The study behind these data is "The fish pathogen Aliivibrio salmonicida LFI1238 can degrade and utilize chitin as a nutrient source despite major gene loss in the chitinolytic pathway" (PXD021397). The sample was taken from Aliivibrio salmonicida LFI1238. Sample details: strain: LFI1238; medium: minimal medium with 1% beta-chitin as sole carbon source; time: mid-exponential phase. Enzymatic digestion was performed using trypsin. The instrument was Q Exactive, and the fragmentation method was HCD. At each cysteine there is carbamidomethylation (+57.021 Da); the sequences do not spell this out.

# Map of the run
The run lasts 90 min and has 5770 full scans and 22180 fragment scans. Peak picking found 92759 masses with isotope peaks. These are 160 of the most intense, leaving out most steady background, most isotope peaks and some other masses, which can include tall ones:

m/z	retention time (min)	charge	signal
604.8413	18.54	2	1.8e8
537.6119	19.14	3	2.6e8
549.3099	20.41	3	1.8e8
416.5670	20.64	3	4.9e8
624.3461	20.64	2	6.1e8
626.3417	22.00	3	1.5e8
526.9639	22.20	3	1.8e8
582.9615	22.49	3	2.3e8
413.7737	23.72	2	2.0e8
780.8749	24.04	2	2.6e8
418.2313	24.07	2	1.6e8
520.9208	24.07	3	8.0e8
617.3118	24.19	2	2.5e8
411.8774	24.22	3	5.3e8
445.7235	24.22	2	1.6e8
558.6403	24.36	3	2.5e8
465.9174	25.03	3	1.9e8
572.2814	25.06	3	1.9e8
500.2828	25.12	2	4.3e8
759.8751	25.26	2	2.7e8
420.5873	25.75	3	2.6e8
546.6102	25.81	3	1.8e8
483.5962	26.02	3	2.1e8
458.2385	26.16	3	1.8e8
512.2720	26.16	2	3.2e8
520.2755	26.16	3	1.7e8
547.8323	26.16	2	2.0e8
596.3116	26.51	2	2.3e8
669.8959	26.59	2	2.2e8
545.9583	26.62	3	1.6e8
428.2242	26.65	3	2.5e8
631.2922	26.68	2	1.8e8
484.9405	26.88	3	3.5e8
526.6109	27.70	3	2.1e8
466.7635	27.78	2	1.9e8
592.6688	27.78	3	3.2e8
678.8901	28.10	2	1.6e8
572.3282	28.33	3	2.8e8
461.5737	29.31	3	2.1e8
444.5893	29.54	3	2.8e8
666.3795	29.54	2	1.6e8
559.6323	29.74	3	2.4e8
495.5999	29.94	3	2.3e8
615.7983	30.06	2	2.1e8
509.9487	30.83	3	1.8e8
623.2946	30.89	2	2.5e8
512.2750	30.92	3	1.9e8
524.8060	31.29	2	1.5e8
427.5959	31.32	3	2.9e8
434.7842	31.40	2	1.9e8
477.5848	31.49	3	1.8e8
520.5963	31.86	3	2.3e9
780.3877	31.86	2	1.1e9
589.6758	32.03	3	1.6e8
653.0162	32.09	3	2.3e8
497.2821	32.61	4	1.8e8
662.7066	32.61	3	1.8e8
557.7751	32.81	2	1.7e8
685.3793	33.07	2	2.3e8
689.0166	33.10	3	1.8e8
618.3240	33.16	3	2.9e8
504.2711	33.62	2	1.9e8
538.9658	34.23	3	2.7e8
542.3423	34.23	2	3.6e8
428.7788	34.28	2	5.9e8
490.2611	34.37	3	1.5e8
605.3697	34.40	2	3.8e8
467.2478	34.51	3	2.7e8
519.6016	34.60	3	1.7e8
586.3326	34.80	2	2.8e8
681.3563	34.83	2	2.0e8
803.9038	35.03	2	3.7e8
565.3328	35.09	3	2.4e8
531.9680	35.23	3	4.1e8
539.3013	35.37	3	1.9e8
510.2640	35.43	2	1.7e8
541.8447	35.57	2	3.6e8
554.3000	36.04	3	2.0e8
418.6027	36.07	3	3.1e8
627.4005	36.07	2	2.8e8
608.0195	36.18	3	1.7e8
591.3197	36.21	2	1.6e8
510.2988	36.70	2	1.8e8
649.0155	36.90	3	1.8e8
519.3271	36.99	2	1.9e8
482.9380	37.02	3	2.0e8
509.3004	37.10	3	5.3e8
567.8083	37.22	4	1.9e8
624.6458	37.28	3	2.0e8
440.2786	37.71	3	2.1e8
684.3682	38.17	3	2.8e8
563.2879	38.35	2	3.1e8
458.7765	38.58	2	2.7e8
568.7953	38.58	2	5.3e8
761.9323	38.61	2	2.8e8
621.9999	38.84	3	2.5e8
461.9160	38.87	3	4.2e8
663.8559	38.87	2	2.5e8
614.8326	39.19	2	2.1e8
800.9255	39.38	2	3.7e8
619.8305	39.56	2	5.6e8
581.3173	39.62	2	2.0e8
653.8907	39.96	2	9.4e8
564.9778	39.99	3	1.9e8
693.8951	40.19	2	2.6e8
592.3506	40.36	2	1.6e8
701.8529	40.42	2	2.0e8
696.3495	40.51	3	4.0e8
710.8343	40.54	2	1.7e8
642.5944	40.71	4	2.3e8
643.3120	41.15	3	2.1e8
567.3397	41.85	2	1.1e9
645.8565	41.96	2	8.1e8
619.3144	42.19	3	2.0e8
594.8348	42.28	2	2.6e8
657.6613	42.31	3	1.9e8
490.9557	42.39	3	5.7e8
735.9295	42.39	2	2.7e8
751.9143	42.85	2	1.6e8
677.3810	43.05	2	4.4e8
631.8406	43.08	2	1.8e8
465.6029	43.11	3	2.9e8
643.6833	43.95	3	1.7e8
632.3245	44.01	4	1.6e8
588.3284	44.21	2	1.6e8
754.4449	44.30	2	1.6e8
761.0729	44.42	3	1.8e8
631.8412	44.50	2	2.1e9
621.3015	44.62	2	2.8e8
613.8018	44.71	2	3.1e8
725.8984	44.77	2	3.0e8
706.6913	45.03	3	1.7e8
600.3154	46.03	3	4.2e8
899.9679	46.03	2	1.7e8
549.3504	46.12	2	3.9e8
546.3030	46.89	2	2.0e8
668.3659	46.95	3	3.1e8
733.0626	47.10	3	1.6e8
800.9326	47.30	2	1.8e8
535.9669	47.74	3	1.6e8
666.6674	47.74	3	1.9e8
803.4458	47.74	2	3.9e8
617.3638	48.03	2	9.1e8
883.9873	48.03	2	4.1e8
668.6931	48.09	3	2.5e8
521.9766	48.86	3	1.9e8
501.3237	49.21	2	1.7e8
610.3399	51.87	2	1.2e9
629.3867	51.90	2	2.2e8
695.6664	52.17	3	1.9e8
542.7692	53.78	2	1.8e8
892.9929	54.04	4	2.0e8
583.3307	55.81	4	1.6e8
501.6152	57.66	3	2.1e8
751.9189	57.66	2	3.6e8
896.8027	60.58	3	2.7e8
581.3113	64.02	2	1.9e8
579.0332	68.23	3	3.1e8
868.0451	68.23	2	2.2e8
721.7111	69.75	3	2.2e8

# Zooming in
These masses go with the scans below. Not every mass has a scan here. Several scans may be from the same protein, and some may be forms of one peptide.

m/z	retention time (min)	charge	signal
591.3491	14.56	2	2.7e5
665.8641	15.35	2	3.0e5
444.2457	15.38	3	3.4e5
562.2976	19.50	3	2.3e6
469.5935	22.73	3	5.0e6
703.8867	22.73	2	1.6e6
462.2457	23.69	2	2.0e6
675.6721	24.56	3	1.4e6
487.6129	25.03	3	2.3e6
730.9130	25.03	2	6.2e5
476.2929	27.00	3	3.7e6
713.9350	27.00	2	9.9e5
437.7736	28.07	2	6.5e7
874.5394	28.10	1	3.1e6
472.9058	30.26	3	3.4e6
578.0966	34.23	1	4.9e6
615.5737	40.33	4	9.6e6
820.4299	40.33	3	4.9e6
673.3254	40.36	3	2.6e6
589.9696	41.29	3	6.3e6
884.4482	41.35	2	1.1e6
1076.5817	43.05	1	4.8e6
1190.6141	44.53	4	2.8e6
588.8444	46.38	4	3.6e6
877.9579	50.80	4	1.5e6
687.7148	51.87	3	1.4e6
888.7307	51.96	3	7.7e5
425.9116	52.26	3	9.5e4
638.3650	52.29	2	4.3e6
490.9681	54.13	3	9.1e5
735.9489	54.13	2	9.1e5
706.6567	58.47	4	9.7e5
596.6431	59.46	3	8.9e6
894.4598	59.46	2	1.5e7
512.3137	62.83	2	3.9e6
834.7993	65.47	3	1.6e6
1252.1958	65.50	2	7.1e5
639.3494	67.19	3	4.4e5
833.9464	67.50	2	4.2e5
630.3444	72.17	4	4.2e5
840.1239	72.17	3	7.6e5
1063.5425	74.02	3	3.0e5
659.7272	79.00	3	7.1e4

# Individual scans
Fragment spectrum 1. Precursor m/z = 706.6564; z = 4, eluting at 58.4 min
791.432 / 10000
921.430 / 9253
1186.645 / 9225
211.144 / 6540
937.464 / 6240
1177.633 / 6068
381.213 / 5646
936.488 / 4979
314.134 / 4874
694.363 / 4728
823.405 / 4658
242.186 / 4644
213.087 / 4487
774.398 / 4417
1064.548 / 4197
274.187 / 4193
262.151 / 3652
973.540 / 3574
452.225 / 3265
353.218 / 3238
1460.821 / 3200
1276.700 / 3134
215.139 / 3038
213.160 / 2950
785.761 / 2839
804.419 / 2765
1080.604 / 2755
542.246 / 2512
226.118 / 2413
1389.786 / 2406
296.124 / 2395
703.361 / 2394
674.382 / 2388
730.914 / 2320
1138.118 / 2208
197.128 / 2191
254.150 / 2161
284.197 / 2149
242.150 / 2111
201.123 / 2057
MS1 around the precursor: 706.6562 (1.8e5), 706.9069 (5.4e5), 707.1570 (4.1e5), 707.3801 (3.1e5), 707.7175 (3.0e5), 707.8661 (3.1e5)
ID: IKPLPDTIDELKALVLQLENKYNR, probability 0.99
Annotation: 197.128 internal-TI-H2O, 211.144 internal-PL, 213.087 internal-PD, 213.160 internal-LV, 215.139 internal-TI, 242.150 internal-LQ, 242.186 b_2, 284.197 internal-ALV, 296.124 internal-PDT-H2O, 314.134 internal-PDT, 452.225 y_3, 542.246 internal-PDTID, 694.363 y_5, 730.914 y_12++, 791.432 y_20+++, 823.405 y_6, 936.488 y_7, 973.540 y_16++, 1064.548 y_8, 1080.604 y_18++, 1138.118 y_19++, 1177.633 y_9, 1186.645 y_20++, 1276.700 y_10, 1389.786 y_11, 1460.821 y_12

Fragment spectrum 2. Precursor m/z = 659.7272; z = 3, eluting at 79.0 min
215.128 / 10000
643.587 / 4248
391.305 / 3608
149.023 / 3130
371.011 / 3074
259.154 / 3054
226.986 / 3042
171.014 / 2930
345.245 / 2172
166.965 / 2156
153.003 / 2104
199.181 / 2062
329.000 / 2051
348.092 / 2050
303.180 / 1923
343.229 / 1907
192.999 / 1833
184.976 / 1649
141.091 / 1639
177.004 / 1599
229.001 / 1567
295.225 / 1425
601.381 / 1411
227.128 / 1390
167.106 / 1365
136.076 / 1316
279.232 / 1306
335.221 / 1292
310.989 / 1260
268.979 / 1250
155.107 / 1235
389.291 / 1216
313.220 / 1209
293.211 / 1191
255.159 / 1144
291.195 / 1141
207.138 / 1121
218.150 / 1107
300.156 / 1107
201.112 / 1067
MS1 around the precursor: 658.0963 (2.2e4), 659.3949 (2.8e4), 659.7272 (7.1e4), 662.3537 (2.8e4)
ID: no confident match

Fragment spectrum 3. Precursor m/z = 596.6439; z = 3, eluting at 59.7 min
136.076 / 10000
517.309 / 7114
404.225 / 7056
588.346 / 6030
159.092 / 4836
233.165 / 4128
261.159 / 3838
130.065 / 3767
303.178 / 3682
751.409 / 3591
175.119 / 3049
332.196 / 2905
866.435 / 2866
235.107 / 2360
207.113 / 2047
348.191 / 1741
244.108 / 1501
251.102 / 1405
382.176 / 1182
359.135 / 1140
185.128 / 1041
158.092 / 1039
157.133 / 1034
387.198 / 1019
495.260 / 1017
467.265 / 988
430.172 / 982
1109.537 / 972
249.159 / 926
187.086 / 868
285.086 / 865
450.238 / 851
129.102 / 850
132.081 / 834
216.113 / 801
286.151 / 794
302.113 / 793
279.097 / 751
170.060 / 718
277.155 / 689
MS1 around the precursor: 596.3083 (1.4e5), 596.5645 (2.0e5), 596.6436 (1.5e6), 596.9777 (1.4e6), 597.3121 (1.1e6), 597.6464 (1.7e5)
ID: LFAYLAGWDYALTGAR, probability 0.99
Annotation: 136.076 imm Y, 157.133 internal-LA-CO, 158.092 y_1-NH3, 159.092 imm W, 175.119 y_1, 185.128 internal-LA, 207.113 internal-AY-CO, 216.113 internal-GW-CO, 233.165 a_2, 235.107 internal-AY, 244.108 internal-GW, 249.159 internal-YL-CO, 251.102 internal-DY-CO, 261.159 b_2, 277.155 internal-YL, 279.097 internal-DY, 286.151 y_3-NH3, 302.113 internal-WD, 303.178 y_3, 332.196 b_3, 348.191 internal-AYL, 359.135 internal-GWD, 382.176 internal-FAY, 387.198 y_4-NH3, 404.225 y_4, 430.172 internal-AGWD, 467.265 a_4, 495.260 b_4, 517.309 y_5, 588.346 y_6, 751.409 y_7, 866.435 y_8, 1109.537 y_10

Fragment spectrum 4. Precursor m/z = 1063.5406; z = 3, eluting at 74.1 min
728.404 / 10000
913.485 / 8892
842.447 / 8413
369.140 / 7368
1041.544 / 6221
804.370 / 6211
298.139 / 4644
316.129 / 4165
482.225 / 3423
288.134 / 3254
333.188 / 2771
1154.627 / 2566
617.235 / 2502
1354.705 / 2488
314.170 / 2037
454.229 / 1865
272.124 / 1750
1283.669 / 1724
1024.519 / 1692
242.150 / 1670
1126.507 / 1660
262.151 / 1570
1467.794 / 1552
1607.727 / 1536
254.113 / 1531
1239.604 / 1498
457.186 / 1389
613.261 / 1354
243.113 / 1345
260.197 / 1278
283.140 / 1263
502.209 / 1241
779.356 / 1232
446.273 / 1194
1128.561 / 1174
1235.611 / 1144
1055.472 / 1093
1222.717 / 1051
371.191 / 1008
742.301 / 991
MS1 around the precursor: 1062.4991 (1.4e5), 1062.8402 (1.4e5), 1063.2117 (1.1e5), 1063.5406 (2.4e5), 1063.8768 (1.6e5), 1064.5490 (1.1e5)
ID: unassigned

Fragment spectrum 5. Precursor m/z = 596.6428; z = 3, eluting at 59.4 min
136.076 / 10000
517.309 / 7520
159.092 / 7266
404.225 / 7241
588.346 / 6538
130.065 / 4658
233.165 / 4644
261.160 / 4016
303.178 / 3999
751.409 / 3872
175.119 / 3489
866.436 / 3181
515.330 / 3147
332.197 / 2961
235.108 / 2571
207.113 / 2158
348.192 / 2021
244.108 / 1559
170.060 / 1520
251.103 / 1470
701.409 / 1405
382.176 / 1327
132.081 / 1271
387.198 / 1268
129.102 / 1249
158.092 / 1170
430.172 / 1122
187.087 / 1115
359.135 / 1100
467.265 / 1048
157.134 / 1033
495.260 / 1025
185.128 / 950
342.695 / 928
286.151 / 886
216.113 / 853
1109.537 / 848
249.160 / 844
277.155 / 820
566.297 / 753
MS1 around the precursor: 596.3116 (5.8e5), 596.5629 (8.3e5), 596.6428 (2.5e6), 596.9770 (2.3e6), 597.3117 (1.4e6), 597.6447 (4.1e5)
Same precursor as scan 3 and at about the same time. Shared peaks include that scan's y_1, y_3, y_4, y_5, y_6, y_7, y_8 and y_10.
ID: LFAYLAGWDYALTGAR, probability 0.99
Annotation: 136.076 imm Y, 157.134 internal-LA-CO, 158.092 y_1-NH3, 159.092 imm W, 175.119 y_1, 185.128 internal-LA, 207.113 internal-AY-CO, 216.113 internal-GW-CO, 233.165 a_2, 235.108 internal-AY, 244.108 internal-GW, 249.160 internal-YL-CO, 261.160 b_2, 277.155 internal-YL, 286.151 y_3-NH3, 303.178 y_3, 332.197 b_3, 348.192 internal-AYL, 359.135 internal-GWD, 382.176 internal-FAY, 387.198 y_4-NH3, 404.225 y_4, 430.172 internal-AGWD, 467.265 a_4, 495.260 b_4, 517.309 y_5, 588.346 y_6, 751.409 y_7, 866.436 y_8, 1109.537 y_10

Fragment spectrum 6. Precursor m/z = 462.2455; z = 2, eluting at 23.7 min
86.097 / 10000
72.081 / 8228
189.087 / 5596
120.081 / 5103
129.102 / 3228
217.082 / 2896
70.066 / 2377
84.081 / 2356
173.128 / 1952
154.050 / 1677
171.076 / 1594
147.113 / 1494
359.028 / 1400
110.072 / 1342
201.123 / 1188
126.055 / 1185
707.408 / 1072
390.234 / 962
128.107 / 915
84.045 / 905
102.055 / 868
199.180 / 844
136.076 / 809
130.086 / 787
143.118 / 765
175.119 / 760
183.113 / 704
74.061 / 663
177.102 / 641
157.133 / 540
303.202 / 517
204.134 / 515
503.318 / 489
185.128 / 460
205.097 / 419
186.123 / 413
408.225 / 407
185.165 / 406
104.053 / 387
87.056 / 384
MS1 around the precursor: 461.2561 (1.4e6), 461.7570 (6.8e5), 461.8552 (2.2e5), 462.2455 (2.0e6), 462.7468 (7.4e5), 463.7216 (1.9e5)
ID: SEGFLSGVK, probability 0.98
Annotation: 72.081 imm V, 84.045 imm E-H2O, 84.081 imm K-NH3, 86.097 imm L/I, 102.055 imm E, 120.081 imm F, 129.102 y_1-H2O, 130.086 y_1-NH3, 147.113 y_1, 173.128 internal-LS-CO, 177.102 internal-GF-CO, 183.113 internal-LS-H2O, 189.087 a_2, 201.123 internal-LS, 205.097 internal-GF, 217.082 b_2, 303.202 y_3, 390.234 y_4, 503.318 y_5, 707.408 y_7

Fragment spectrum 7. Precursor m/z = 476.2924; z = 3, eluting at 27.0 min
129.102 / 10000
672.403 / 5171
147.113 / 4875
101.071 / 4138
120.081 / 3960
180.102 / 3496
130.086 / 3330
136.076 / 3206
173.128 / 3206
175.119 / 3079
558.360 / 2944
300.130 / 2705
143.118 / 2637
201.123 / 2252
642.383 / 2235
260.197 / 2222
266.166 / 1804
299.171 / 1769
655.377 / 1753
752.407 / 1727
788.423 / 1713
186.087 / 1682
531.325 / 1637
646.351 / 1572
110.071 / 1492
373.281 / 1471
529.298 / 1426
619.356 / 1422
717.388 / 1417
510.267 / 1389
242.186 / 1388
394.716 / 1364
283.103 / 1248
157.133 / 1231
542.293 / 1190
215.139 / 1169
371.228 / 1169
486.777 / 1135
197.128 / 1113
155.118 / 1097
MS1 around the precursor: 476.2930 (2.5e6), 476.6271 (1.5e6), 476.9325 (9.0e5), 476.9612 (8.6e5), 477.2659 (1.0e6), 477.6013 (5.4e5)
ID: LKEITGLNGQLLK, probability 0.99
Annotation: 101.071 imm Q, 129.102 y_1-H2O, 130.086 y_1-NH3, 147.113 y_1, 242.186 b_2, 260.197 y_2, 299.171 internal-GQL, 300.130 internal-NGQ, 371.228 b_3, 373.281 y_3, 558.360 y_5, 642.383 b_6, 655.377 y_6-NH3, 672.403 y_6

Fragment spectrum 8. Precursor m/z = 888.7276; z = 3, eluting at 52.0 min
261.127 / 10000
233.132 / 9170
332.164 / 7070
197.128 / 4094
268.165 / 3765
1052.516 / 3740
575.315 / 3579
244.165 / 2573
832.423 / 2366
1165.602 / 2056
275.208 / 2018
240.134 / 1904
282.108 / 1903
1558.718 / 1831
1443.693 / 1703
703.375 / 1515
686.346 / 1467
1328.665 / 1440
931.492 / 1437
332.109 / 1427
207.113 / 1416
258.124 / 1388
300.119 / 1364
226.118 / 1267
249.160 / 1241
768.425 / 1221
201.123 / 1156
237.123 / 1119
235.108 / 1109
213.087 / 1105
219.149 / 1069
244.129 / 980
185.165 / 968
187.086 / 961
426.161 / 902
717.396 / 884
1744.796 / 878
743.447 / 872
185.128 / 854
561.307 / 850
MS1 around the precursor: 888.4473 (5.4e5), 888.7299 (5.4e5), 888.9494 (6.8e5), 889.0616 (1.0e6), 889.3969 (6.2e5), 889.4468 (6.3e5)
ID: M[Oxidation]LAWTDDAWDDYLYWQGQDKK, probability 0.99
Annotation: 185.128 internal-LA, 197.128 b_2-CH4SO, 233.132 a_2, 244.129 internal-DK, 258.124 internal-AW, 261.127 b_2, 268.165 b_3-CH4SO, 275.208 y_2, 332.109 internal-TDD, 332.164 b_3, 575.315 y_5, 686.346 y_6-NH3, 703.375 y_6, 1052.516 y_8, 1165.602 y_9, 1328.665 y_10, 1443.693 y_11, 1558.718 y_12, 1744.796 y_13

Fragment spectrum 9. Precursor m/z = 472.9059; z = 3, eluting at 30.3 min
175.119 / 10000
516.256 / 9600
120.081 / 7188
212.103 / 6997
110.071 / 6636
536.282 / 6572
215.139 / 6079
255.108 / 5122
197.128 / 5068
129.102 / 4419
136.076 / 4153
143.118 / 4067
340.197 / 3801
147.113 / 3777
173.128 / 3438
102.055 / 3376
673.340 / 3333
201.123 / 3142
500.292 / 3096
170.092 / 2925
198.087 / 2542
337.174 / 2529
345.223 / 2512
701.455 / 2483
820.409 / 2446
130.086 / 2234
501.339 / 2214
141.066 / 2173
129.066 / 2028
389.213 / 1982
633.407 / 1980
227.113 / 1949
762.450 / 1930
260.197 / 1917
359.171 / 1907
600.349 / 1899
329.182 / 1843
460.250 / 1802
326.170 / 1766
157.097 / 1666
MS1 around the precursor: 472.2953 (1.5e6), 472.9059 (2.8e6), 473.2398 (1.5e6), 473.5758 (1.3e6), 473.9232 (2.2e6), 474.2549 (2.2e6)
ID: GGTGIPNFHFVDR, probability 0.99
Annotation: 110.071 imm H, 120.081 imm F, 175.119 y_1, 198.087 b_3-H2O, 212.103 internal-PN, 255.108 b_4-H2O, 329.182 internal-GTGI, 337.174 y_5++, 359.171 internal-PNF, 389.213 y_3, 516.256 y_8++, 536.282 y_4, 673.340 y_5, 820.409 y_6

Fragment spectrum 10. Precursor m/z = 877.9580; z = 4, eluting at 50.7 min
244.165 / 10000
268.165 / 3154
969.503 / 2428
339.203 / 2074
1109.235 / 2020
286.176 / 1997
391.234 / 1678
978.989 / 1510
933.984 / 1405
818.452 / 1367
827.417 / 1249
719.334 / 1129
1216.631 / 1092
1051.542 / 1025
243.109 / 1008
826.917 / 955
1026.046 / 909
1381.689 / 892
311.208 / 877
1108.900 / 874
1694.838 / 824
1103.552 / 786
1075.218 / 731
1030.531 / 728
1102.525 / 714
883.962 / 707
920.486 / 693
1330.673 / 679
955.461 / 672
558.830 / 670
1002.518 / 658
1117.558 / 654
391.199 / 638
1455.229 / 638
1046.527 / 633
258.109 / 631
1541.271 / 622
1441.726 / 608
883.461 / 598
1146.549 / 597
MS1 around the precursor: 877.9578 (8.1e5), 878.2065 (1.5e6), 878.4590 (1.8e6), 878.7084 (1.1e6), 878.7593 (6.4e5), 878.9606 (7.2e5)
ID: ALTAFSARPDSVNQLATLYEEDRAGTINLFPK, probability 0.99
Annotation: 243.109 internal-NQ, 244.165 y_2, 268.165 b_3-H2O, 286.176 b_3, 339.203 b_4-H2O, 391.234 y_3, 558.830 y_10++, 818.452 b_8, 826.917 y_14++, 827.417 y_14++ isotope, 883.461 y_15++, 883.962 y_15++ isotope, 920.486 b_18-NH3++, 933.984 y_16++, 969.503 y_17++, 1026.046 y_18++, 1030.531 b_10, 1051.542 y_28+++, 1075.218 y_29+++, 1108.900 y_30+++, 1109.235 y_30+++ isotope, 1117.558 b_11, 1216.631 b_12, 1330.673 b_13

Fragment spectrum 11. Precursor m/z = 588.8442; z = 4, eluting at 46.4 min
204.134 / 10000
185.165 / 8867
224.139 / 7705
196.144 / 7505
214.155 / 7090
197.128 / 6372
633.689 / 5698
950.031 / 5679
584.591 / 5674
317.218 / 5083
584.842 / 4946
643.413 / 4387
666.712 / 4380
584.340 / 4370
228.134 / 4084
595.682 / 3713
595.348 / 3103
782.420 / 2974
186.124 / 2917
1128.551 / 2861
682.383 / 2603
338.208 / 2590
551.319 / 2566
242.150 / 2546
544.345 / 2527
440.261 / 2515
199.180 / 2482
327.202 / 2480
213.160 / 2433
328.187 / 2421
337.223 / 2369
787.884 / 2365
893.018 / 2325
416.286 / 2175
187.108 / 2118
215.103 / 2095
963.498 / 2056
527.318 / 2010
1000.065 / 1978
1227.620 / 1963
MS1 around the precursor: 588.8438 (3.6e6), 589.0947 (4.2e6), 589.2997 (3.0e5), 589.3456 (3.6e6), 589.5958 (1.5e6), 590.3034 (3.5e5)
ID: QLIVDAIIRETEAEKVQVIGK, probability 0.90
Annotation: 185.165 internal-IV-CO, 186.124 y_2-H2O, 187.108 y_2-NH3, 204.134 y_2, 213.160 internal-IV, 214.155 a_2, 215.103 internal-VD, 224.139 b_2-H2O, 228.134 internal-VQ, 242.150 b_2, 317.218 y_3, 327.202 internal-VQV, 328.187 internal-IVD, 337.223 b_3-H2O, 338.208 b_3-NH3, 416.286 y_4, 527.318 y_5-NH3, 544.345 y_5, 551.319 b_5-H2O, 584.340 precursor-H2O++++, 584.591 precursor-NH3++++, 584.842 precursor-NH3++++ isotope, 595.348 y_16+++, 595.682 y_16+++ isotope, 633.689 y_17+++, 643.413 y_6, 666.712 y_18+++, 682.383 b_12-H2O++, 782.420 b_14-H2O++, 950.031 y_17++

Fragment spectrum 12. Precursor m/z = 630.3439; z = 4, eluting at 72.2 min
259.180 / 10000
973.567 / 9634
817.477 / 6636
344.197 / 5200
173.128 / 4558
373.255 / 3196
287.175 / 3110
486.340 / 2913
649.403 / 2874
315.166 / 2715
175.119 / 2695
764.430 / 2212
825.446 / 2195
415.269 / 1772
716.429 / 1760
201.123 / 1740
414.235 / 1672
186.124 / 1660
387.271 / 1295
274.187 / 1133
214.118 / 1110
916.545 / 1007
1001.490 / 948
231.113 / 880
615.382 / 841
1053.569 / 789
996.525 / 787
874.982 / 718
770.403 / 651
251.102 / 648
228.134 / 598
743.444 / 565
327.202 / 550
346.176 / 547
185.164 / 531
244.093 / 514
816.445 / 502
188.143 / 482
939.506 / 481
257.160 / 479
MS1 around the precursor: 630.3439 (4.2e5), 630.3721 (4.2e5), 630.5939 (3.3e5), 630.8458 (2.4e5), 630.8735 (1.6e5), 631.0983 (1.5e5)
ID: SINVINEVASRLEESLDYLVVR, probability 0.99
Annotation: 173.128 a_2, 175.119 y_1, 186.124 internal-NV-CO, 201.123 b_2, 214.118 internal-NV, 228.134 internal-IN, 244.093 internal-NE, 257.160 y_2-NH3, 274.187 y_2, 287.175 a_3, 315.166 b_3, 327.202 internal-INV, 373.255 y_3, 414.235 b_4, 486.340 y_4, 649.403 y_5, 764.430 y_6, 770.403 b_7, 816.445 y_14-H2O++, 825.446 y_14++, 874.982 y_15++, 939.506 y_16++, 996.525 y_17++

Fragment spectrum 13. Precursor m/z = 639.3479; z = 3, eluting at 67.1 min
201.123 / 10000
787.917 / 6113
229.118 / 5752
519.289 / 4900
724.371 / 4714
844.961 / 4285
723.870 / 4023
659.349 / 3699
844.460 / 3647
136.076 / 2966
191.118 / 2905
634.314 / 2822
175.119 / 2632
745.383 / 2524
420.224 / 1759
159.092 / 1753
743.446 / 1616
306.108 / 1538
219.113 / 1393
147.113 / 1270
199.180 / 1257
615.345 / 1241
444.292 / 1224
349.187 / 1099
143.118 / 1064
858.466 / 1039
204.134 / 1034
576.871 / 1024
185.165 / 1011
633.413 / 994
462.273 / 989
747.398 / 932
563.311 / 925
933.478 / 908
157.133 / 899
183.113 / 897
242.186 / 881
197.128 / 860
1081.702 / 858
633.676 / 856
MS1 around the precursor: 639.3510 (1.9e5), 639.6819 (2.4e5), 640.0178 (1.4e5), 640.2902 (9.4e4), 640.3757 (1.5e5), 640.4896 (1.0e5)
ID: DLLKELRDWLDSAVSR, probability 0.99
Annotation: 159.092 imm W, 175.119 y_1, 201.123 a_2, 229.118 b_2, 242.186 internal-LK, 519.289 y_5, 563.311 y_14+++, 633.676 precursor-NH3+++, 634.314 y_6, 659.349 y_11++, 723.870 y_12++, 724.371 y_12++ isotope, 747.398 y_7, 787.917 y_13++, 844.460 y_14++, 844.961 y_14++ isotope, 933.478 y_8

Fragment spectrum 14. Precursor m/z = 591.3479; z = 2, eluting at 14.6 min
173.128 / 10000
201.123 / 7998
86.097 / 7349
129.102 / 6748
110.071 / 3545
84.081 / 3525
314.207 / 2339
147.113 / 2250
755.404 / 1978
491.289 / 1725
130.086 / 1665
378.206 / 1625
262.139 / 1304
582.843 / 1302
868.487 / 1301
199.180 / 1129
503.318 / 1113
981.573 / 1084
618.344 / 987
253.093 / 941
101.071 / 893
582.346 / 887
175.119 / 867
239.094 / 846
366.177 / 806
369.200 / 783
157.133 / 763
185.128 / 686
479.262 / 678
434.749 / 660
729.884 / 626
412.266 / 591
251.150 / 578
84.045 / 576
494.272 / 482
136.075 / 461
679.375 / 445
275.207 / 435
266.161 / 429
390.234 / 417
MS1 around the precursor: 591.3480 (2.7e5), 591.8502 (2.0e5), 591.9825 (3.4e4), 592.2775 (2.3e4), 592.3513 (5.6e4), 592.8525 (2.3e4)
ID: TVIIHDIKDK, probability 0.99
Annotation: 84.081 imm K-NH3, 86.097 imm L/I, 110.071 imm H, 129.102 y_1-H2O, 130.086 y_1-NH3, 147.113 y_1, 173.128 a_2, 201.123 b_2, 251.150 internal-IH, 253.093 internal-HD, 262.139 y_2, 314.207 b_3, 366.177 internal-IHD, 369.200 y_6-H2O++, 378.206 y_6++, 390.234 y_3, 434.749 y_7++, 479.262 internal-IIHD, 491.289 y_8++, 494.272 internal-HDIK, 503.318 y_4, 582.346 precursor-H2O++, 618.344 y_5, 679.375 b_6, 755.404 y_6, 868.487 y_7, 981.573 y_8

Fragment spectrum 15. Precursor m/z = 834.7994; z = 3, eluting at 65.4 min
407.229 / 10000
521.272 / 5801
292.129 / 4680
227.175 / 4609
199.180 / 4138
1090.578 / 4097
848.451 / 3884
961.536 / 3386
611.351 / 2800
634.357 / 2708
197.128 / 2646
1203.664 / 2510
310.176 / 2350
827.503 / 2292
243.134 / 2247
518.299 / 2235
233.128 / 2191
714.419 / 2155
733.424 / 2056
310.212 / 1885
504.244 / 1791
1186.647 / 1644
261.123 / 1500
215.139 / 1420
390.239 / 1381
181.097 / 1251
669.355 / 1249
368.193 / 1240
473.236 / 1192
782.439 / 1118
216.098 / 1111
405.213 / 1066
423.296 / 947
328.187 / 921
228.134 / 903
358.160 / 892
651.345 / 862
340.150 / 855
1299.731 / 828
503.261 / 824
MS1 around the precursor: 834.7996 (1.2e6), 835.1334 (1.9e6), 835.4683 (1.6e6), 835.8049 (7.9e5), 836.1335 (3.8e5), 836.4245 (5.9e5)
ID: LLYQPVIGSSQLLELDVLNPYK, probability 0.99
Annotation: 197.128 internal-PV, 199.180 a_2, 215.139 internal-LE-CO, 216.098 internal-SQ, 227.175 b_2, 228.134 internal-LN, 233.128 internal-PY-CO, 243.134 internal-LE, 261.123 internal-PY, 292.129 internal-YQ, 310.176 y_2, 310.212 internal-PVI, 328.187 internal-LDV, 340.150 internal-ELD-H2O, 358.160 internal-ELD, 390.239 b_3, 405.213 internal-LYQ, 407.229 y_3, 503.261 y_4-H2O, 504.244 y_4-NH3, 518.299 b_4, 521.272 y_4, 634.357 y_5, 714.419 b_6, 733.424 y_6, 827.503 b_7, 848.451 y_7, 961.536 y_8, 1090.578 y_9, 1186.647 b_11, 1203.664 y_10, 1299.731 b_12

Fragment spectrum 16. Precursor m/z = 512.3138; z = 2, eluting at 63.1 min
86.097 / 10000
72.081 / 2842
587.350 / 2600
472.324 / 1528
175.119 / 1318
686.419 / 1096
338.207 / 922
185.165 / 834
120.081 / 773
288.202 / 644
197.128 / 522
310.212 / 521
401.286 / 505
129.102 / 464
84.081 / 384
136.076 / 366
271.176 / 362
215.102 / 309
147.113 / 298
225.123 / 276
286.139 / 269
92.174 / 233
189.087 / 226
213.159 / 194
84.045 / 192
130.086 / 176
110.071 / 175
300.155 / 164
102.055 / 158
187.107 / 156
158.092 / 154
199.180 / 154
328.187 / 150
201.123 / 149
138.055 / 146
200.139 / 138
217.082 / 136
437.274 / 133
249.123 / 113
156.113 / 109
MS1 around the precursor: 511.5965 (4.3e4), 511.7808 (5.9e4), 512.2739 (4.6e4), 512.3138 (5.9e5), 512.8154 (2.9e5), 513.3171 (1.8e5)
ID: [Gln->pyro-Glu]-QLIVDAIIR, probability 0.99
Annotation: 72.081 imm V, 84.045 a_1, 86.097 imm L/I, 158.092 y_1-NH3, 175.119 y_1, 185.165 internal-IV-CO, 187.107 internal-VD-CO, 197.128 a_2, 213.159 internal-IV, 215.102 internal-VD, 225.123 b_2, 271.176 y_2-NH3, 286.139 internal-VDA, 288.202 y_2, 300.155 internal-DAI, 310.212 a_3, 328.187 internal-IVD, 338.207 b_3, 401.286 y_3, 437.274 b_4, 472.324 y_4, 587.350 y_5, 686.419 y_6

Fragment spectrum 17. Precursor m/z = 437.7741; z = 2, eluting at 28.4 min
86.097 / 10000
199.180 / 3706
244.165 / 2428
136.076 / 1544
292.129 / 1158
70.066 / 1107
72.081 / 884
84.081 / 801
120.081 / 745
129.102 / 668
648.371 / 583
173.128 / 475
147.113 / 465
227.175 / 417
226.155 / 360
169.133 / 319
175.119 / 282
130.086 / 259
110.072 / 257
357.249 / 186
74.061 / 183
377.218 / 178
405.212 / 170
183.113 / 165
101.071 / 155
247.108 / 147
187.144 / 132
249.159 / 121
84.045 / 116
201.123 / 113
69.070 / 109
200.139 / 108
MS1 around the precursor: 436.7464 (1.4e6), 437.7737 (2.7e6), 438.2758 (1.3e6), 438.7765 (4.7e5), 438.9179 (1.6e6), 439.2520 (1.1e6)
ID: LIGAYLPK, probability 0.98
Annotation: 70.066 imm P, 84.081 imm K-NH3, 86.097 imm L/I, 129.102 y_1-H2O, 130.086 y_1-NH3, 136.076 imm Y, 147.113 y_1, 199.180 a_2, 226.155 y_2-H2O, 227.175 b_2, 244.165 y_2, 292.129 internal-GAY, 357.249 y_3, 405.212 internal-IGAY, 648.371 y_6

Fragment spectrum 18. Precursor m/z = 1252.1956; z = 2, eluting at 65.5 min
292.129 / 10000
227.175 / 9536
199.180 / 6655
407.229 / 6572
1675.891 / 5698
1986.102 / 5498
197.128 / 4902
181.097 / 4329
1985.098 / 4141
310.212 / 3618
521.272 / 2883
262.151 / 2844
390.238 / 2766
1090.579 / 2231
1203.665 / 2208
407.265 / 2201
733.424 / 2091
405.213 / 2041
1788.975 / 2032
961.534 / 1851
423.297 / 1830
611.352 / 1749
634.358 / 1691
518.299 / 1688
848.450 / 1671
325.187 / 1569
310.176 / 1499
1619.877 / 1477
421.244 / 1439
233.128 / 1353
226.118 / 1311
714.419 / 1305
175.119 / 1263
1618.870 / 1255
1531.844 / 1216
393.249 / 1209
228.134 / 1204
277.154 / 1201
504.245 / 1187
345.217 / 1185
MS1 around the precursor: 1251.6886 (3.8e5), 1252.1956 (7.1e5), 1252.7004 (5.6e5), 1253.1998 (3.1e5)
ID: LLYQPVIGSSQLLELDVLNPYK with an M+1 precursor, probability 0.99
Annotation: 197.128 internal-PV, 199.180 a_2, 226.118 internal-QP, 227.175 b_2, 228.134 internal-LN, 277.154 internal-LY, 292.129 internal-YQ, 310.176 y_2, 310.212 internal-PVI, 325.187 internal-QPV, 390.238 b_3, 405.213 internal-LYQ, 407.229 y_3, 504.245 y_4-NH3, 518.299 b_4, 521.272 y_4, 634.358 y_5, 714.419 b_6, 733.424 y_6, 848.450 y_7, 961.534 y_8, 1090.579 y_9, 1203.665 y_10, 1531.844 y_13, 1618.870 y_14, 1619.877 y_14 isotope, 1675.891 y_15, 1788.975 y_16, 1985.098 y_18, 1986.102 y_18 isotope

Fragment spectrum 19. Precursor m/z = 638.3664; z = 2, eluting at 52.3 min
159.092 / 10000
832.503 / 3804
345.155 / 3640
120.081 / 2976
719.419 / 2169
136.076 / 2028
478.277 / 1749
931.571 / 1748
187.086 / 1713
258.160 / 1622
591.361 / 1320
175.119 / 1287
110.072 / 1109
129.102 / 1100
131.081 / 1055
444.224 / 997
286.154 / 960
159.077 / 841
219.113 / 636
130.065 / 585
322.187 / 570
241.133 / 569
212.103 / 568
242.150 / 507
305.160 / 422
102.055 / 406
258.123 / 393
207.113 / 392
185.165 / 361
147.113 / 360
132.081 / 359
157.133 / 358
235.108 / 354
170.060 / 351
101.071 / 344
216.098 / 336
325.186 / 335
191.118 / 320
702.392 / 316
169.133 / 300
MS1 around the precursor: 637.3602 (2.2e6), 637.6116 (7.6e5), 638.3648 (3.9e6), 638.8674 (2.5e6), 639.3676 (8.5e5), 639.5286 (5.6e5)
ID: SAWVIQLGVFR, probability 0.99
Annotation: 101.071 imm Q, 120.081 imm F, 131.081 a_2, 159.077 b_2, 159.092 imm W, 175.119 y_1, 242.150 internal-IQ, 258.123 internal-AW, 258.160 internal-WV-CO, 286.154 internal-WV, 305.160 y_2-NH3, 322.187 y_2, 345.155 b_3, 444.224 b_4, 478.277 y_4, 591.361 y_5, 702.392 y_6-NH3, 719.419 y_6, 832.503 y_7, 931.571 y_8

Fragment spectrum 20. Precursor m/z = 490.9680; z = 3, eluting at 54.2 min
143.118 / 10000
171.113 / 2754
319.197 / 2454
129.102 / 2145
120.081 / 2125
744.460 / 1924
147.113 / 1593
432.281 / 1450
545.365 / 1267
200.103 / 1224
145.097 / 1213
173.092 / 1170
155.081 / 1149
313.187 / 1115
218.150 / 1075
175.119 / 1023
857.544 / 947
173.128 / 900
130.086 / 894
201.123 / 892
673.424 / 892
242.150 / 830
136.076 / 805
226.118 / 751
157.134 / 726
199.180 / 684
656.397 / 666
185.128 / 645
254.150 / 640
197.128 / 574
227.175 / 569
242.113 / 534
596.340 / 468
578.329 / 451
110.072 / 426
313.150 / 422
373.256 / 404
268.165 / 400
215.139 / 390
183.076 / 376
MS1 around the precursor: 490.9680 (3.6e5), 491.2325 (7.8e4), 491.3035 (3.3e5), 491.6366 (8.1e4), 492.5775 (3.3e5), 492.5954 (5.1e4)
ID: GIATASLLAQIITAK, probability 0.99
Annotation: 129.102 y_1-H2O, 130.086 y_1-NH3, 143.118 a_2, 145.097 internal-AT-CO, 147.113 y_1, 155.081 internal-AT-H2O, 157.134 internal-IA-CO, 171.113 b_2, 173.092 internal-AT, 185.128 internal-IA, 197.128 internal-IT-H2O, 199.180 internal-LL-CO, 200.103 internal-AQ, 201.123 y_2-NH3, 215.139 internal-IT, 218.150 y_2, 227.175 internal-LL, 242.150 b_3, 313.187 internal-LAQ, 319.197 y_3, 432.281 y_4, 545.365 y_5, 596.340 b_7-H2O, 656.397 y_6-NH3, 673.424 y_6, 744.460 y_7, 857.544 y_8

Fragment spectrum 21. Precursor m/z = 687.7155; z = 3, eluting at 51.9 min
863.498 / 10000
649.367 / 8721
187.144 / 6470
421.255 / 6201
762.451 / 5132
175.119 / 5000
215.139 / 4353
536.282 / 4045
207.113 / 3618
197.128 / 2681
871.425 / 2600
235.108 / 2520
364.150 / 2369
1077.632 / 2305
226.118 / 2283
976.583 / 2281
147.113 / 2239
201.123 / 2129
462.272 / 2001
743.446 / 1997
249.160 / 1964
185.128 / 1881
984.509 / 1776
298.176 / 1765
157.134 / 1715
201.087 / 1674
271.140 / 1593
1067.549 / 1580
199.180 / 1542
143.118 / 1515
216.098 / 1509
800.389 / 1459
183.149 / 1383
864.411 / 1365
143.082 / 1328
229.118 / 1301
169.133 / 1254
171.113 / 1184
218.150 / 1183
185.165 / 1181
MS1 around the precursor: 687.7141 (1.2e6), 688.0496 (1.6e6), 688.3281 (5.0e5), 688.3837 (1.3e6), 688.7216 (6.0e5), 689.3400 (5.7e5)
ID: GSVNNKAEALTITLIDFVR, probability 0.99
Annotation: 157.134 internal-AL-CO, 175.119 y_1, 185.128 internal-AL, 187.144 internal-LT-CO, 197.128 internal-LT-H2O, 201.087 internal-AE, 201.123 internal-ID-CO, 215.139 internal-LT, 226.118 b_3-H2O, 229.118 internal-ID, 421.255 y_3, 536.282 y_4, 649.367 y_5, 762.451 y_6, 800.389 b_8, 863.498 y_7, 871.425 b_9, 976.583 y_8, 984.509 b_10, 1067.549 b_11-H2O, 1077.632 y_9

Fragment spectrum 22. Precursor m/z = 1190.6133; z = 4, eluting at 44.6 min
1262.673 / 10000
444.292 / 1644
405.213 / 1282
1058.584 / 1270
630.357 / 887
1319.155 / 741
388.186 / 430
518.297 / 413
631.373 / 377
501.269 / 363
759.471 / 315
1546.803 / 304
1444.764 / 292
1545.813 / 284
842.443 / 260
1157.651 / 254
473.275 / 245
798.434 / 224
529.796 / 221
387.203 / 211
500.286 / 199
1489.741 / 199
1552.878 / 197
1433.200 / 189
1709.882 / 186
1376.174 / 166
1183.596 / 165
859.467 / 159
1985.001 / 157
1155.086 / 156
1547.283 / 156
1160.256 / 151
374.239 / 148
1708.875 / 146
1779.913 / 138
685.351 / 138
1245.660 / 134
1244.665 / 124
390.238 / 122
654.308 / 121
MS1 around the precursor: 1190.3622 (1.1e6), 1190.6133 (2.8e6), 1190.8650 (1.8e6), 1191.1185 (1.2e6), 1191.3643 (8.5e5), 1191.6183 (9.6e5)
ID: unknown

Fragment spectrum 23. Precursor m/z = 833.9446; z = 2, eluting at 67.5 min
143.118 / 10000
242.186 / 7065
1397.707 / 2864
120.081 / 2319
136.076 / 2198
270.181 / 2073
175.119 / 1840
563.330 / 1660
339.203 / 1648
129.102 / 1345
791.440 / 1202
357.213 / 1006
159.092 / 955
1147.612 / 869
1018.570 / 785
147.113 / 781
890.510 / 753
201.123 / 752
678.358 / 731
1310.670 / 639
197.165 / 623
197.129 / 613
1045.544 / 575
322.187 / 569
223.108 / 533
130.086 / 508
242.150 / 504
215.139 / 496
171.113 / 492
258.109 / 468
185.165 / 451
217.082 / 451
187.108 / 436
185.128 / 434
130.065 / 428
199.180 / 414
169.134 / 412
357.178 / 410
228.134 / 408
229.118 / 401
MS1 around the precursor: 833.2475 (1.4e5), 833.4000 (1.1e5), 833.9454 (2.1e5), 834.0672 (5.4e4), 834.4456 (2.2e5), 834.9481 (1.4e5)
ID: not identified

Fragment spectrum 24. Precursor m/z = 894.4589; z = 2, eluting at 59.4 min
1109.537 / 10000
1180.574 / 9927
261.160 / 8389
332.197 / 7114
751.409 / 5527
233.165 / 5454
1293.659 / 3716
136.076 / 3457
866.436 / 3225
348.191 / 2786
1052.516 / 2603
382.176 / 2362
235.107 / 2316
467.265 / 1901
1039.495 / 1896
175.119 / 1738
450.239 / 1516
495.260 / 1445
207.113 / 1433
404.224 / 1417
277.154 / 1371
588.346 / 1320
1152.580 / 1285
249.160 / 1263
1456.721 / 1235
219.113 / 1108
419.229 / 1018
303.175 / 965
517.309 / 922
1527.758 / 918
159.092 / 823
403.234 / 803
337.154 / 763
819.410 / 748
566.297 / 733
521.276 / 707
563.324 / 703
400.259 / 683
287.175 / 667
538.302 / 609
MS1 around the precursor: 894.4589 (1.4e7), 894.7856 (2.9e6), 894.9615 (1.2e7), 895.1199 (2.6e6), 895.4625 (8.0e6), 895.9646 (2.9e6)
The same neutral mass as scan 5, in a different charge state and at about the same time. The peaks in common include scan 5's y_1, y_3, y_4, y_5, y_6, y_7, y_8 and y_10.
ID: LFAYLAGWDYALTGAR, probability 0.99
Annotation: 136.076 imm Y, 159.092 imm W, 175.119 y_1, 207.113 internal-AY-CO, 219.113 internal-FA, 233.165 a_2, 235.107 internal-AY, 249.160 internal-YL-CO, 261.160 b_2, 277.154 internal-YL, 303.175 y_3, 332.197 b_3, 348.191 internal-AYL, 382.176 internal-FAY, 404.224 y_4, 419.229 internal-AYLA, 467.265 a_4, 495.260 b_4, 517.309 y_5, 588.346 y_6, 751.409 y_7, 866.436 y_8, 1052.516 y_9, 1109.537 y_10, 1180.574 y_11, 1293.659 y_12, 1456.721 y_13, 1527.758 y_14

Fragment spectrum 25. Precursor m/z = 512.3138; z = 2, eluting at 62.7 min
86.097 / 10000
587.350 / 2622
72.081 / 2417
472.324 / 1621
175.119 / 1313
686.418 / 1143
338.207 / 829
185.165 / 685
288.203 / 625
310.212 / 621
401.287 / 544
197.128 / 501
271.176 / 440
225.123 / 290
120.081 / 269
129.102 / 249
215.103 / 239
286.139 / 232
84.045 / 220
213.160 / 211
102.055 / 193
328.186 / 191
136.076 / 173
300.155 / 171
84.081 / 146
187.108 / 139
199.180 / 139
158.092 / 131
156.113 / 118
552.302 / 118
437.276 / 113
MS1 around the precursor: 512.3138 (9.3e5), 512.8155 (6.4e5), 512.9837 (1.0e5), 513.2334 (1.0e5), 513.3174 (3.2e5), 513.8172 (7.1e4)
Same precursor as scan 16 and at about the same time. Shared peaks include that scan's b_3, b_4, y_1, y_2, y_3, y_4, y_5 and y_6.
ID: [Gln->pyro-Glu]-QLIVDAIIR, probability 0.99
Annotation: 72.081 imm V, 84.045 a_1, 86.097 imm L/I, 158.092 y_1-NH3, 175.119 y_1, 185.165 internal-IV-CO, 187.108 internal-VD-CO, 197.128 a_2, 213.160 internal-IV, 215.103 internal-VD, 225.123 b_2, 271.176 y_2-NH3, 286.139 internal-VDA, 288.203 y_2, 300.155 internal-DAI, 310.212 a_3, 328.186 internal-IVD, 338.207 b_3, 401.287 y_3, 437.276 b_4, 472.324 y_4, 552.302 b_5, 587.350 y_5, 686.418 y_6

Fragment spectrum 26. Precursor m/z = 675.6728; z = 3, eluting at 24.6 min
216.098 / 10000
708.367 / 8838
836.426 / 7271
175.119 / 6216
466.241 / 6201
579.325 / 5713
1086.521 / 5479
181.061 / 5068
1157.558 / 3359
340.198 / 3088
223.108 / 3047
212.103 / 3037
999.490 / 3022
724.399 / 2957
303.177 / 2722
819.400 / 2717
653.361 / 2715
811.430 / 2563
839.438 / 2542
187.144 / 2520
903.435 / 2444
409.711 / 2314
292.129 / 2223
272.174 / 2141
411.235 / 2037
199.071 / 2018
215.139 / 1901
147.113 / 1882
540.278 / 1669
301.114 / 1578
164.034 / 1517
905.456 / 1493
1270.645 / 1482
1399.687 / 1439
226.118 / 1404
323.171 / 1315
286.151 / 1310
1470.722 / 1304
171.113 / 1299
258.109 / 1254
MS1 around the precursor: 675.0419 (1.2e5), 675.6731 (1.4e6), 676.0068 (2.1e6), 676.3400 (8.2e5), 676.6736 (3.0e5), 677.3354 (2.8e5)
ID: SQPNKAELASYQELYQR, probability 0.99
Annotation: 175.119 y_1, 199.071 b_2-NH3, 212.103 internal-PN, 216.098 b_2, 226.118 internal-QP, 258.109 internal-QE, 286.151 y_2-NH3, 292.129 internal-YQ, 303.177 y_2, 340.198 internal-PNK, 409.711 y_6-H2O++, 411.235 internal-PNKA, 466.241 y_3, 540.278 internal-PNKAE, 579.325 y_4, 653.361 internal-PNKAEL, 708.367 y_5, 819.400 y_6-NH3, 836.426 y_6, 905.456 y_15++, 999.490 y_7, 1086.521 y_8, 1157.558 y_9, 1270.645 y_10, 1399.687 y_11, 1470.722 y_12

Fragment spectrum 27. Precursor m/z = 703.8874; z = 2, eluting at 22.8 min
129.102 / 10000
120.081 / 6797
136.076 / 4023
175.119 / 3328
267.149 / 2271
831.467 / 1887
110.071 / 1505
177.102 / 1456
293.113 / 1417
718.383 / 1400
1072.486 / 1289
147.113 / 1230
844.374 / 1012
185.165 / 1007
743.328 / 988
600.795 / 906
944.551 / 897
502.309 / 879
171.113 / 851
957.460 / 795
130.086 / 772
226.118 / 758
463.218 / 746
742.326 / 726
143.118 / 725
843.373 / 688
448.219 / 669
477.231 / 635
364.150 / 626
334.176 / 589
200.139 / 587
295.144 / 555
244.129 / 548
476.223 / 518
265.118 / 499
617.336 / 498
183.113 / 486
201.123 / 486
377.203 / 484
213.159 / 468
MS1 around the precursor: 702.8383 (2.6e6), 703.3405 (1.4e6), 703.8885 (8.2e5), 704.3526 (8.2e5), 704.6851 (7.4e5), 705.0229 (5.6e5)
ID: VAYEILTDAQKR, probability 0.99
Annotation: 136.076 imm Y, 143.118 a_2, 171.113 b_2, 175.119 y_1, 334.176 b_3, 364.150 internal-AYE, 463.218 b_4, 477.231 internal-AYEI, 502.309 y_4, 617.336 y_5, 718.383 y_6, 831.467 y_7, 944.551 y_8
Likely also present: GFKDLTHEWDR, 2+, precursor 702.34. Ions: 448.219 b_4, 476.223 y_3, 742.326 y_5, 843.373 y_6

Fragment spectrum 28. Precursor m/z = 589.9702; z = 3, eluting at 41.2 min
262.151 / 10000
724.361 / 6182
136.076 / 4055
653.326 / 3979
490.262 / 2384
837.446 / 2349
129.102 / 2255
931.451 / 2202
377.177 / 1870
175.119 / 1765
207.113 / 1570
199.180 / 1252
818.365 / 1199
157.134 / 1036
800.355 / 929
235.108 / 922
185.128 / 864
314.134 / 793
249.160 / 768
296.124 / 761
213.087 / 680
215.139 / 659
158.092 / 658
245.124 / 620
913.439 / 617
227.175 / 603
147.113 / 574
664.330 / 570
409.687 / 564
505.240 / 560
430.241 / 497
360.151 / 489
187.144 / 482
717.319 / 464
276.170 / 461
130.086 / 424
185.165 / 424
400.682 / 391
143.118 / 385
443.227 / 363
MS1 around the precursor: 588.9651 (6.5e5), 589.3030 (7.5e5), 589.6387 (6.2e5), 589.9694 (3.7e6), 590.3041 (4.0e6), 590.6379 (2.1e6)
ID: FKDNPDTLIAYLDSR, probability 0.99
Annotation: 136.076 imm Y, 157.134 internal-IA-CO, 158.092 y_1-NH3, 175.119 y_1, 185.128 internal-IA, 187.144 internal-TL-CO, 199.180 internal-LI-CO, 207.113 internal-AY-CO, 213.087 internal-PD, 215.139 internal-TL, 227.175 internal-LI, 235.108 internal-AY, 245.124 y_2-NH3, 262.151 y_2, 276.170 b_2, 296.124 internal-PDT-H2O, 314.134 internal-PDT, 360.151 y_3-NH3, 377.177 y_3, 400.682 b_7-H2O++, 409.687 b_7++, 490.262 y_4, 505.240 b_4, 653.326 y_5, 717.319 b_6, 724.361 y_6, 800.355 b_7-H2O, 818.365 b_7, 837.446 y_7, 913.439 b_8-H2O, 931.451 b_8

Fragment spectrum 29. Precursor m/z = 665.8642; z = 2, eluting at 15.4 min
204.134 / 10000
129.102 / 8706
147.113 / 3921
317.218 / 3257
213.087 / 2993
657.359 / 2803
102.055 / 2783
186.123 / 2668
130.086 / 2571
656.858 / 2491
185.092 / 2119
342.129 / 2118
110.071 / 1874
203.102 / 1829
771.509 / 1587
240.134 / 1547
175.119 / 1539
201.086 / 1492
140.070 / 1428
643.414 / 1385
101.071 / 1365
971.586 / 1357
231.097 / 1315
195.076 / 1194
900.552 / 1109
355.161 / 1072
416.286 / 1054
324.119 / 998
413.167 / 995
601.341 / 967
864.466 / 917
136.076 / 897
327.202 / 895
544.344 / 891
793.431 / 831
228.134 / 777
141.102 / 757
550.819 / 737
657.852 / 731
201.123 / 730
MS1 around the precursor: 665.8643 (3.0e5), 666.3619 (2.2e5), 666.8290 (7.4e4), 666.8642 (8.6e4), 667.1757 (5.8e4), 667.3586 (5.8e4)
Relative to scan 11, this peptide measures about 1021.63 Da lighter. The peaks in common include scan 11's y_2, y_3, y_4, y_5 and y_6.
ID: ETEAEKVQVIGK, probability 0.99
Annotation: 101.071 imm Q, 102.055 a_1, 129.102 y_1-H2O, 130.086 y_1-NH3, 147.113 y_1, 186.123 y_2-H2O, 201.086 internal-EA, 203.102 a_2, 204.134 y_2, 213.087 b_2-H2O, 228.134 internal-VQ, 231.097 b_2, 317.218 y_3, 327.202 internal-VQV, 342.129 b_3-H2O, 413.167 b_4-H2O, 416.286 y_4, 544.344 y_5, 550.819 y_10++, 601.341 y_11++, 643.414 y_6, 656.858 precursor-H2O++, 657.359 precursor-H2O++ isotope, 771.509 y_7, 900.552 y_8, 971.586 y_9

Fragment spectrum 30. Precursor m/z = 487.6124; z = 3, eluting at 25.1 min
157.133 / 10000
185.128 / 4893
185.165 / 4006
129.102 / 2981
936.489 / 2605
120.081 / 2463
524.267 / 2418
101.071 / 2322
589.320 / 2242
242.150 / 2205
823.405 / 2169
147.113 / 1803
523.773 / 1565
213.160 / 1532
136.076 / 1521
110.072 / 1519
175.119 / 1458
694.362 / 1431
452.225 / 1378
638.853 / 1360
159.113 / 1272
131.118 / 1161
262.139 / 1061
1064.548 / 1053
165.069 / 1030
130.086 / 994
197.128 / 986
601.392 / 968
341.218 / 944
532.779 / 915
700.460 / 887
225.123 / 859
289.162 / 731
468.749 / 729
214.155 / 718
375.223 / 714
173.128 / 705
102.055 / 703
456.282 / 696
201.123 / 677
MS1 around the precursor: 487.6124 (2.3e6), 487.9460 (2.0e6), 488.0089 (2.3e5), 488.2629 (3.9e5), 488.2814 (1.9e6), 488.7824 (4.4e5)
Against scan 1, the neutral mass is about 1362.78 Da lighter. Shared peaks include scan 1's y_3, y_5, y_6, y_7 and y_8.
ID: ALVLQLENKYNR, probability 0.99
Annotation: 101.071 imm Q, 102.055 imm E, 136.076 imm Y, 157.133 a_2, 175.119 y_1, 185.128 b_2, 185.165 internal-LV-CO, 213.160 internal-LV, 214.155 internal-LQ-CO, 242.150 internal-LQ, 289.162 y_2, 341.218 internal-VLQ, 452.225 y_3, 468.749 y_7++, 523.773 y_8-H2O++, 524.267 y_8-NH3++, 532.779 y_8++, 589.320 y_9++, 638.853 y_10++, 694.362 y_5, 823.405 y_6, 936.489 y_7, 1064.548 y_8

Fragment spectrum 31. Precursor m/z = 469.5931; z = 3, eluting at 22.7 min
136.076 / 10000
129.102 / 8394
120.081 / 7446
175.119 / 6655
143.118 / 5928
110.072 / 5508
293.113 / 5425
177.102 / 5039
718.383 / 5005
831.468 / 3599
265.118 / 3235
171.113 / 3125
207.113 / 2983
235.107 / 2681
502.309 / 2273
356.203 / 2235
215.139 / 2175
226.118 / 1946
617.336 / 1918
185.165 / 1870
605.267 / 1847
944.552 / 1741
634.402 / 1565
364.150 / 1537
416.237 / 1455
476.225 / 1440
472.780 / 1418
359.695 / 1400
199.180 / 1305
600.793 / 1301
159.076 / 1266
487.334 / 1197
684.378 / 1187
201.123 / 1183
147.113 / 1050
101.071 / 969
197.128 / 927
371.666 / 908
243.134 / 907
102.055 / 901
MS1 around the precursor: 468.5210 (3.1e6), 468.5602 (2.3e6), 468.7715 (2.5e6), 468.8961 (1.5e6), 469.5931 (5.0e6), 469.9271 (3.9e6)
Same neutral mass as scan 27, at another charge and at about the same time. Recurring here: scan 27's b_2, y_1, y_4, y_5, y_6, y_7 and y_8.
ID: VAYEILTDAQKR, probability 0.99
Annotation: 101.071 imm Q, 102.055 imm E, 136.076 imm Y, 143.118 a_2, 171.113 b_2, 175.119 y_1, 359.695 y_6++, 364.150 internal-AYE, 416.237 y_7++, 472.780 y_8++, 502.309 y_4, 617.336 y_5, 718.383 y_6, 831.468 y_7, 944.552 y_8

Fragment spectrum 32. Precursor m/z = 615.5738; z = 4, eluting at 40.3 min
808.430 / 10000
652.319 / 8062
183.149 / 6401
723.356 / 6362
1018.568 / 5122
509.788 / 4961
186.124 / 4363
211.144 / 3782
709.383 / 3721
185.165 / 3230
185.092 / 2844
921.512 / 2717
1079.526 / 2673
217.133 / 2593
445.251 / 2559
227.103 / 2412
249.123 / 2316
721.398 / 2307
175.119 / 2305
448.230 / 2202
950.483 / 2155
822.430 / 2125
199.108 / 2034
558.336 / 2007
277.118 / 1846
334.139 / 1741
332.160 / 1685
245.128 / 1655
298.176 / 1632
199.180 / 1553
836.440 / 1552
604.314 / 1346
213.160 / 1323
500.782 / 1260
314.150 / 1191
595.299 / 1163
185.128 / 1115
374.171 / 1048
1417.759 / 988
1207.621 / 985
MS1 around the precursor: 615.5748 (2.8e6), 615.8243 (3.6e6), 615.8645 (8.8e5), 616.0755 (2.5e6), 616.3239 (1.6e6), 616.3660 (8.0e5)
ID: SPFEGIGKPEPLKENLAGFWSR, probability 0.99
Annotation: 175.119 y_1, 185.092 b_2, 314.150 b_3-H2O, 332.160 b_3, 334.139 internal-FEG, 374.171 internal-PFE, 448.230 y_3, 595.299 y_4, 604.314 y_10++, 652.319 y_5, 709.383 y_12++, 723.356 y_6, 822.430 y_14++, 836.440 y_7, 950.483 y_8, 1079.526 y_9, 1207.621 y_10, 1417.759 y_12
Likely also present: VLPLSYLAQAR, 2+, precursor 615.86. Ions: 213.160 b_2, 445.251 y_4, 558.336 y_5, 721.398 y_6, 808.430 y_7, 921.512 y_8, 1018.568 y_9

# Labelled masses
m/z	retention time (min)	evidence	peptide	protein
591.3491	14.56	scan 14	TVIIHDIKDK	Transposase (B6EIV2)
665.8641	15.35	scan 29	ETEAEKVQVIGK	RNA-binding protein (B6END4)
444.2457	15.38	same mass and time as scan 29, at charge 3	ETEAEKVQVIGK	RNA-binding protein (B6END4)
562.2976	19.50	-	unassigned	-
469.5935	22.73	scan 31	VAYEILTDAQKR	dnaJ
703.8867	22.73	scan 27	VAYEILTDAQKR	dnaJ
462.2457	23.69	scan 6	SEGFLSGVK	dnaJ
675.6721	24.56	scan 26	SQPNKAELASYQELYQR	Exported protein (B6EKU5)
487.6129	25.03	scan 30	ALVLQLENKYNR	Transposase (B6EIV2)
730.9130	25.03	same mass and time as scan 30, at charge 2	ALVLQLENKYNR	Transposase (B6EIV2)
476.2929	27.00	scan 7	LKEITGLNGQLLK	Sporulation and cell division protein (B6EIW9)
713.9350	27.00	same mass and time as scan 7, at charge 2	LKEITGLNGQLLK	Sporulation and cell division protein (B6EIW9)
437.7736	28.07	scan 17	LIGAYLPK	glpF
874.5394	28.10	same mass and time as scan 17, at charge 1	LIGAYLPK	glpF
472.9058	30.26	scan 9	GGTGIPNFHFVDR	Exported protein (B6EKU5)
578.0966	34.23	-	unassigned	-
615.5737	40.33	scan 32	SPFEGIGKPEPLKENLAGFWSR	yoeB
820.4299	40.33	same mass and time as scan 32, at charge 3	SPFEGIGKPEPLKENLAGFWSR	yoeB
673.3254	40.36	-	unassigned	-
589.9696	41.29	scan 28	FKDNPDTLIAYLDSR	Exported protein (B6EKU5)
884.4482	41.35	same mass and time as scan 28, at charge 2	FKDNPDTLIAYLDSR	Exported protein (B6EKU5)
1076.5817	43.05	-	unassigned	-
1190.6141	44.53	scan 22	unassigned	-
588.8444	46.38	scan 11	QLIVDAIIRETEAEKVQVIGK	RNA-binding protein (B6END4)
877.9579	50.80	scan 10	ALTAFSARPDSVNQLATLYEEDRAGTINLFPK	Exported protein (B6EKU5)
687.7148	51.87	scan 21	GSVNNKAEALTITLIDFVR	Exported protein (B6EKU5)
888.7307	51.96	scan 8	M[Oxidation]LAWTDDAWDDYLYWQGQDKK	yoeB
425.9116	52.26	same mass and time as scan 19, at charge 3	SAWVIQLGVFR	Sporulation and cell division protein (B6EIW9)
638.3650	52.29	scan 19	SAWVIQLGVFR	Sporulation and cell division protein (B6EIW9)
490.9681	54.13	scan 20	GIATASLLAQIITAK	Transposase (B6EIV2)
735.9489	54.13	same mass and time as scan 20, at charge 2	GIATASLLAQIITAK	Transposase (B6EIV2)
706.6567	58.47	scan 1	IKPLPDTIDELKALVLQLENKYNR	Transposase (B6EIV2)
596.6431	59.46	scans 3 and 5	LFAYLAGWDYALTGAR	glpF
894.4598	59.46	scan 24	LFAYLAGWDYALTGAR	glpF
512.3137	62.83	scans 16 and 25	[Gln->pyro-Glu]-QLIVDAIIR	RNA-binding protein (B6END4)
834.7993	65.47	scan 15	LLYQPVIGSSQLLELDVLNPYK	Exported protein (B6EKU5)
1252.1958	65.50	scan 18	LLYQPVIGSSQLLELDVLNPYK with an M+1 precursor	Exported protein (B6EKU5)
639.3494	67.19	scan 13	DLLKELRDWLDSAVSR	Transposase (B6EIV2)
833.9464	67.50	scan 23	unassigned	-
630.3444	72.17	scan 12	SINVINEVASRLEESLDYLVVR	Exported protein (B6EKU5)
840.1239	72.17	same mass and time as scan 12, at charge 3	SINVINEVASRLEESLDYLVVR	Exported protein (B6EKU5)
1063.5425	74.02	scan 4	unassigned	-
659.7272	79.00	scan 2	unassigned	-

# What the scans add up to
- Scans 1, 13, 14, 20 and 30: 5 peptides of Transposase (VSAL_I1061, B6EIV2). These scans cover residues 5-28, 91-100, 164-178 and 370-385 of its 495 residues.
- Scans 3, 5, 17 and 24: 2 peptides of Glycerol uptake facilitator protein (glpF, B6ER08). These scans cover residues 214-229 and 255-262 of its 284 residues.
- Scans 6, 27 and 31: 2 peptides of Chaperone protein DnaJ (dnaJ, B6EKA0). These scans cover residues 52-63 and 364-372 of its 380 residues.
- Scans 7 and 19: 2 peptides of Sporulation and cell division protein (VSAL_I1078, B6EIW9). These scans cover residues 109-119 and 171-183 of its 189 residues.
- Scans 8 and 32: 2 peptides of Toxin YoeB (yoeB, B6ERH6). These scans cover residues 4-24 and 39-60 of its 86 residues.
- Scans 9, 10, 12, 15, 18, 21, 26 and 28: 7 peptides of Exported protein (VSAL_I1433, B6EKU5). These scans cover residues 250-268, 296-310, 430-442, 737-758, 791-829 and 850-881 of its 963 residues.
- Scans 11, 16, 25 and 29: 3 peptides of RNA-binding protein (VSAL_I0590, B6END4). These scans cover residues 60-80 of its 98 residues.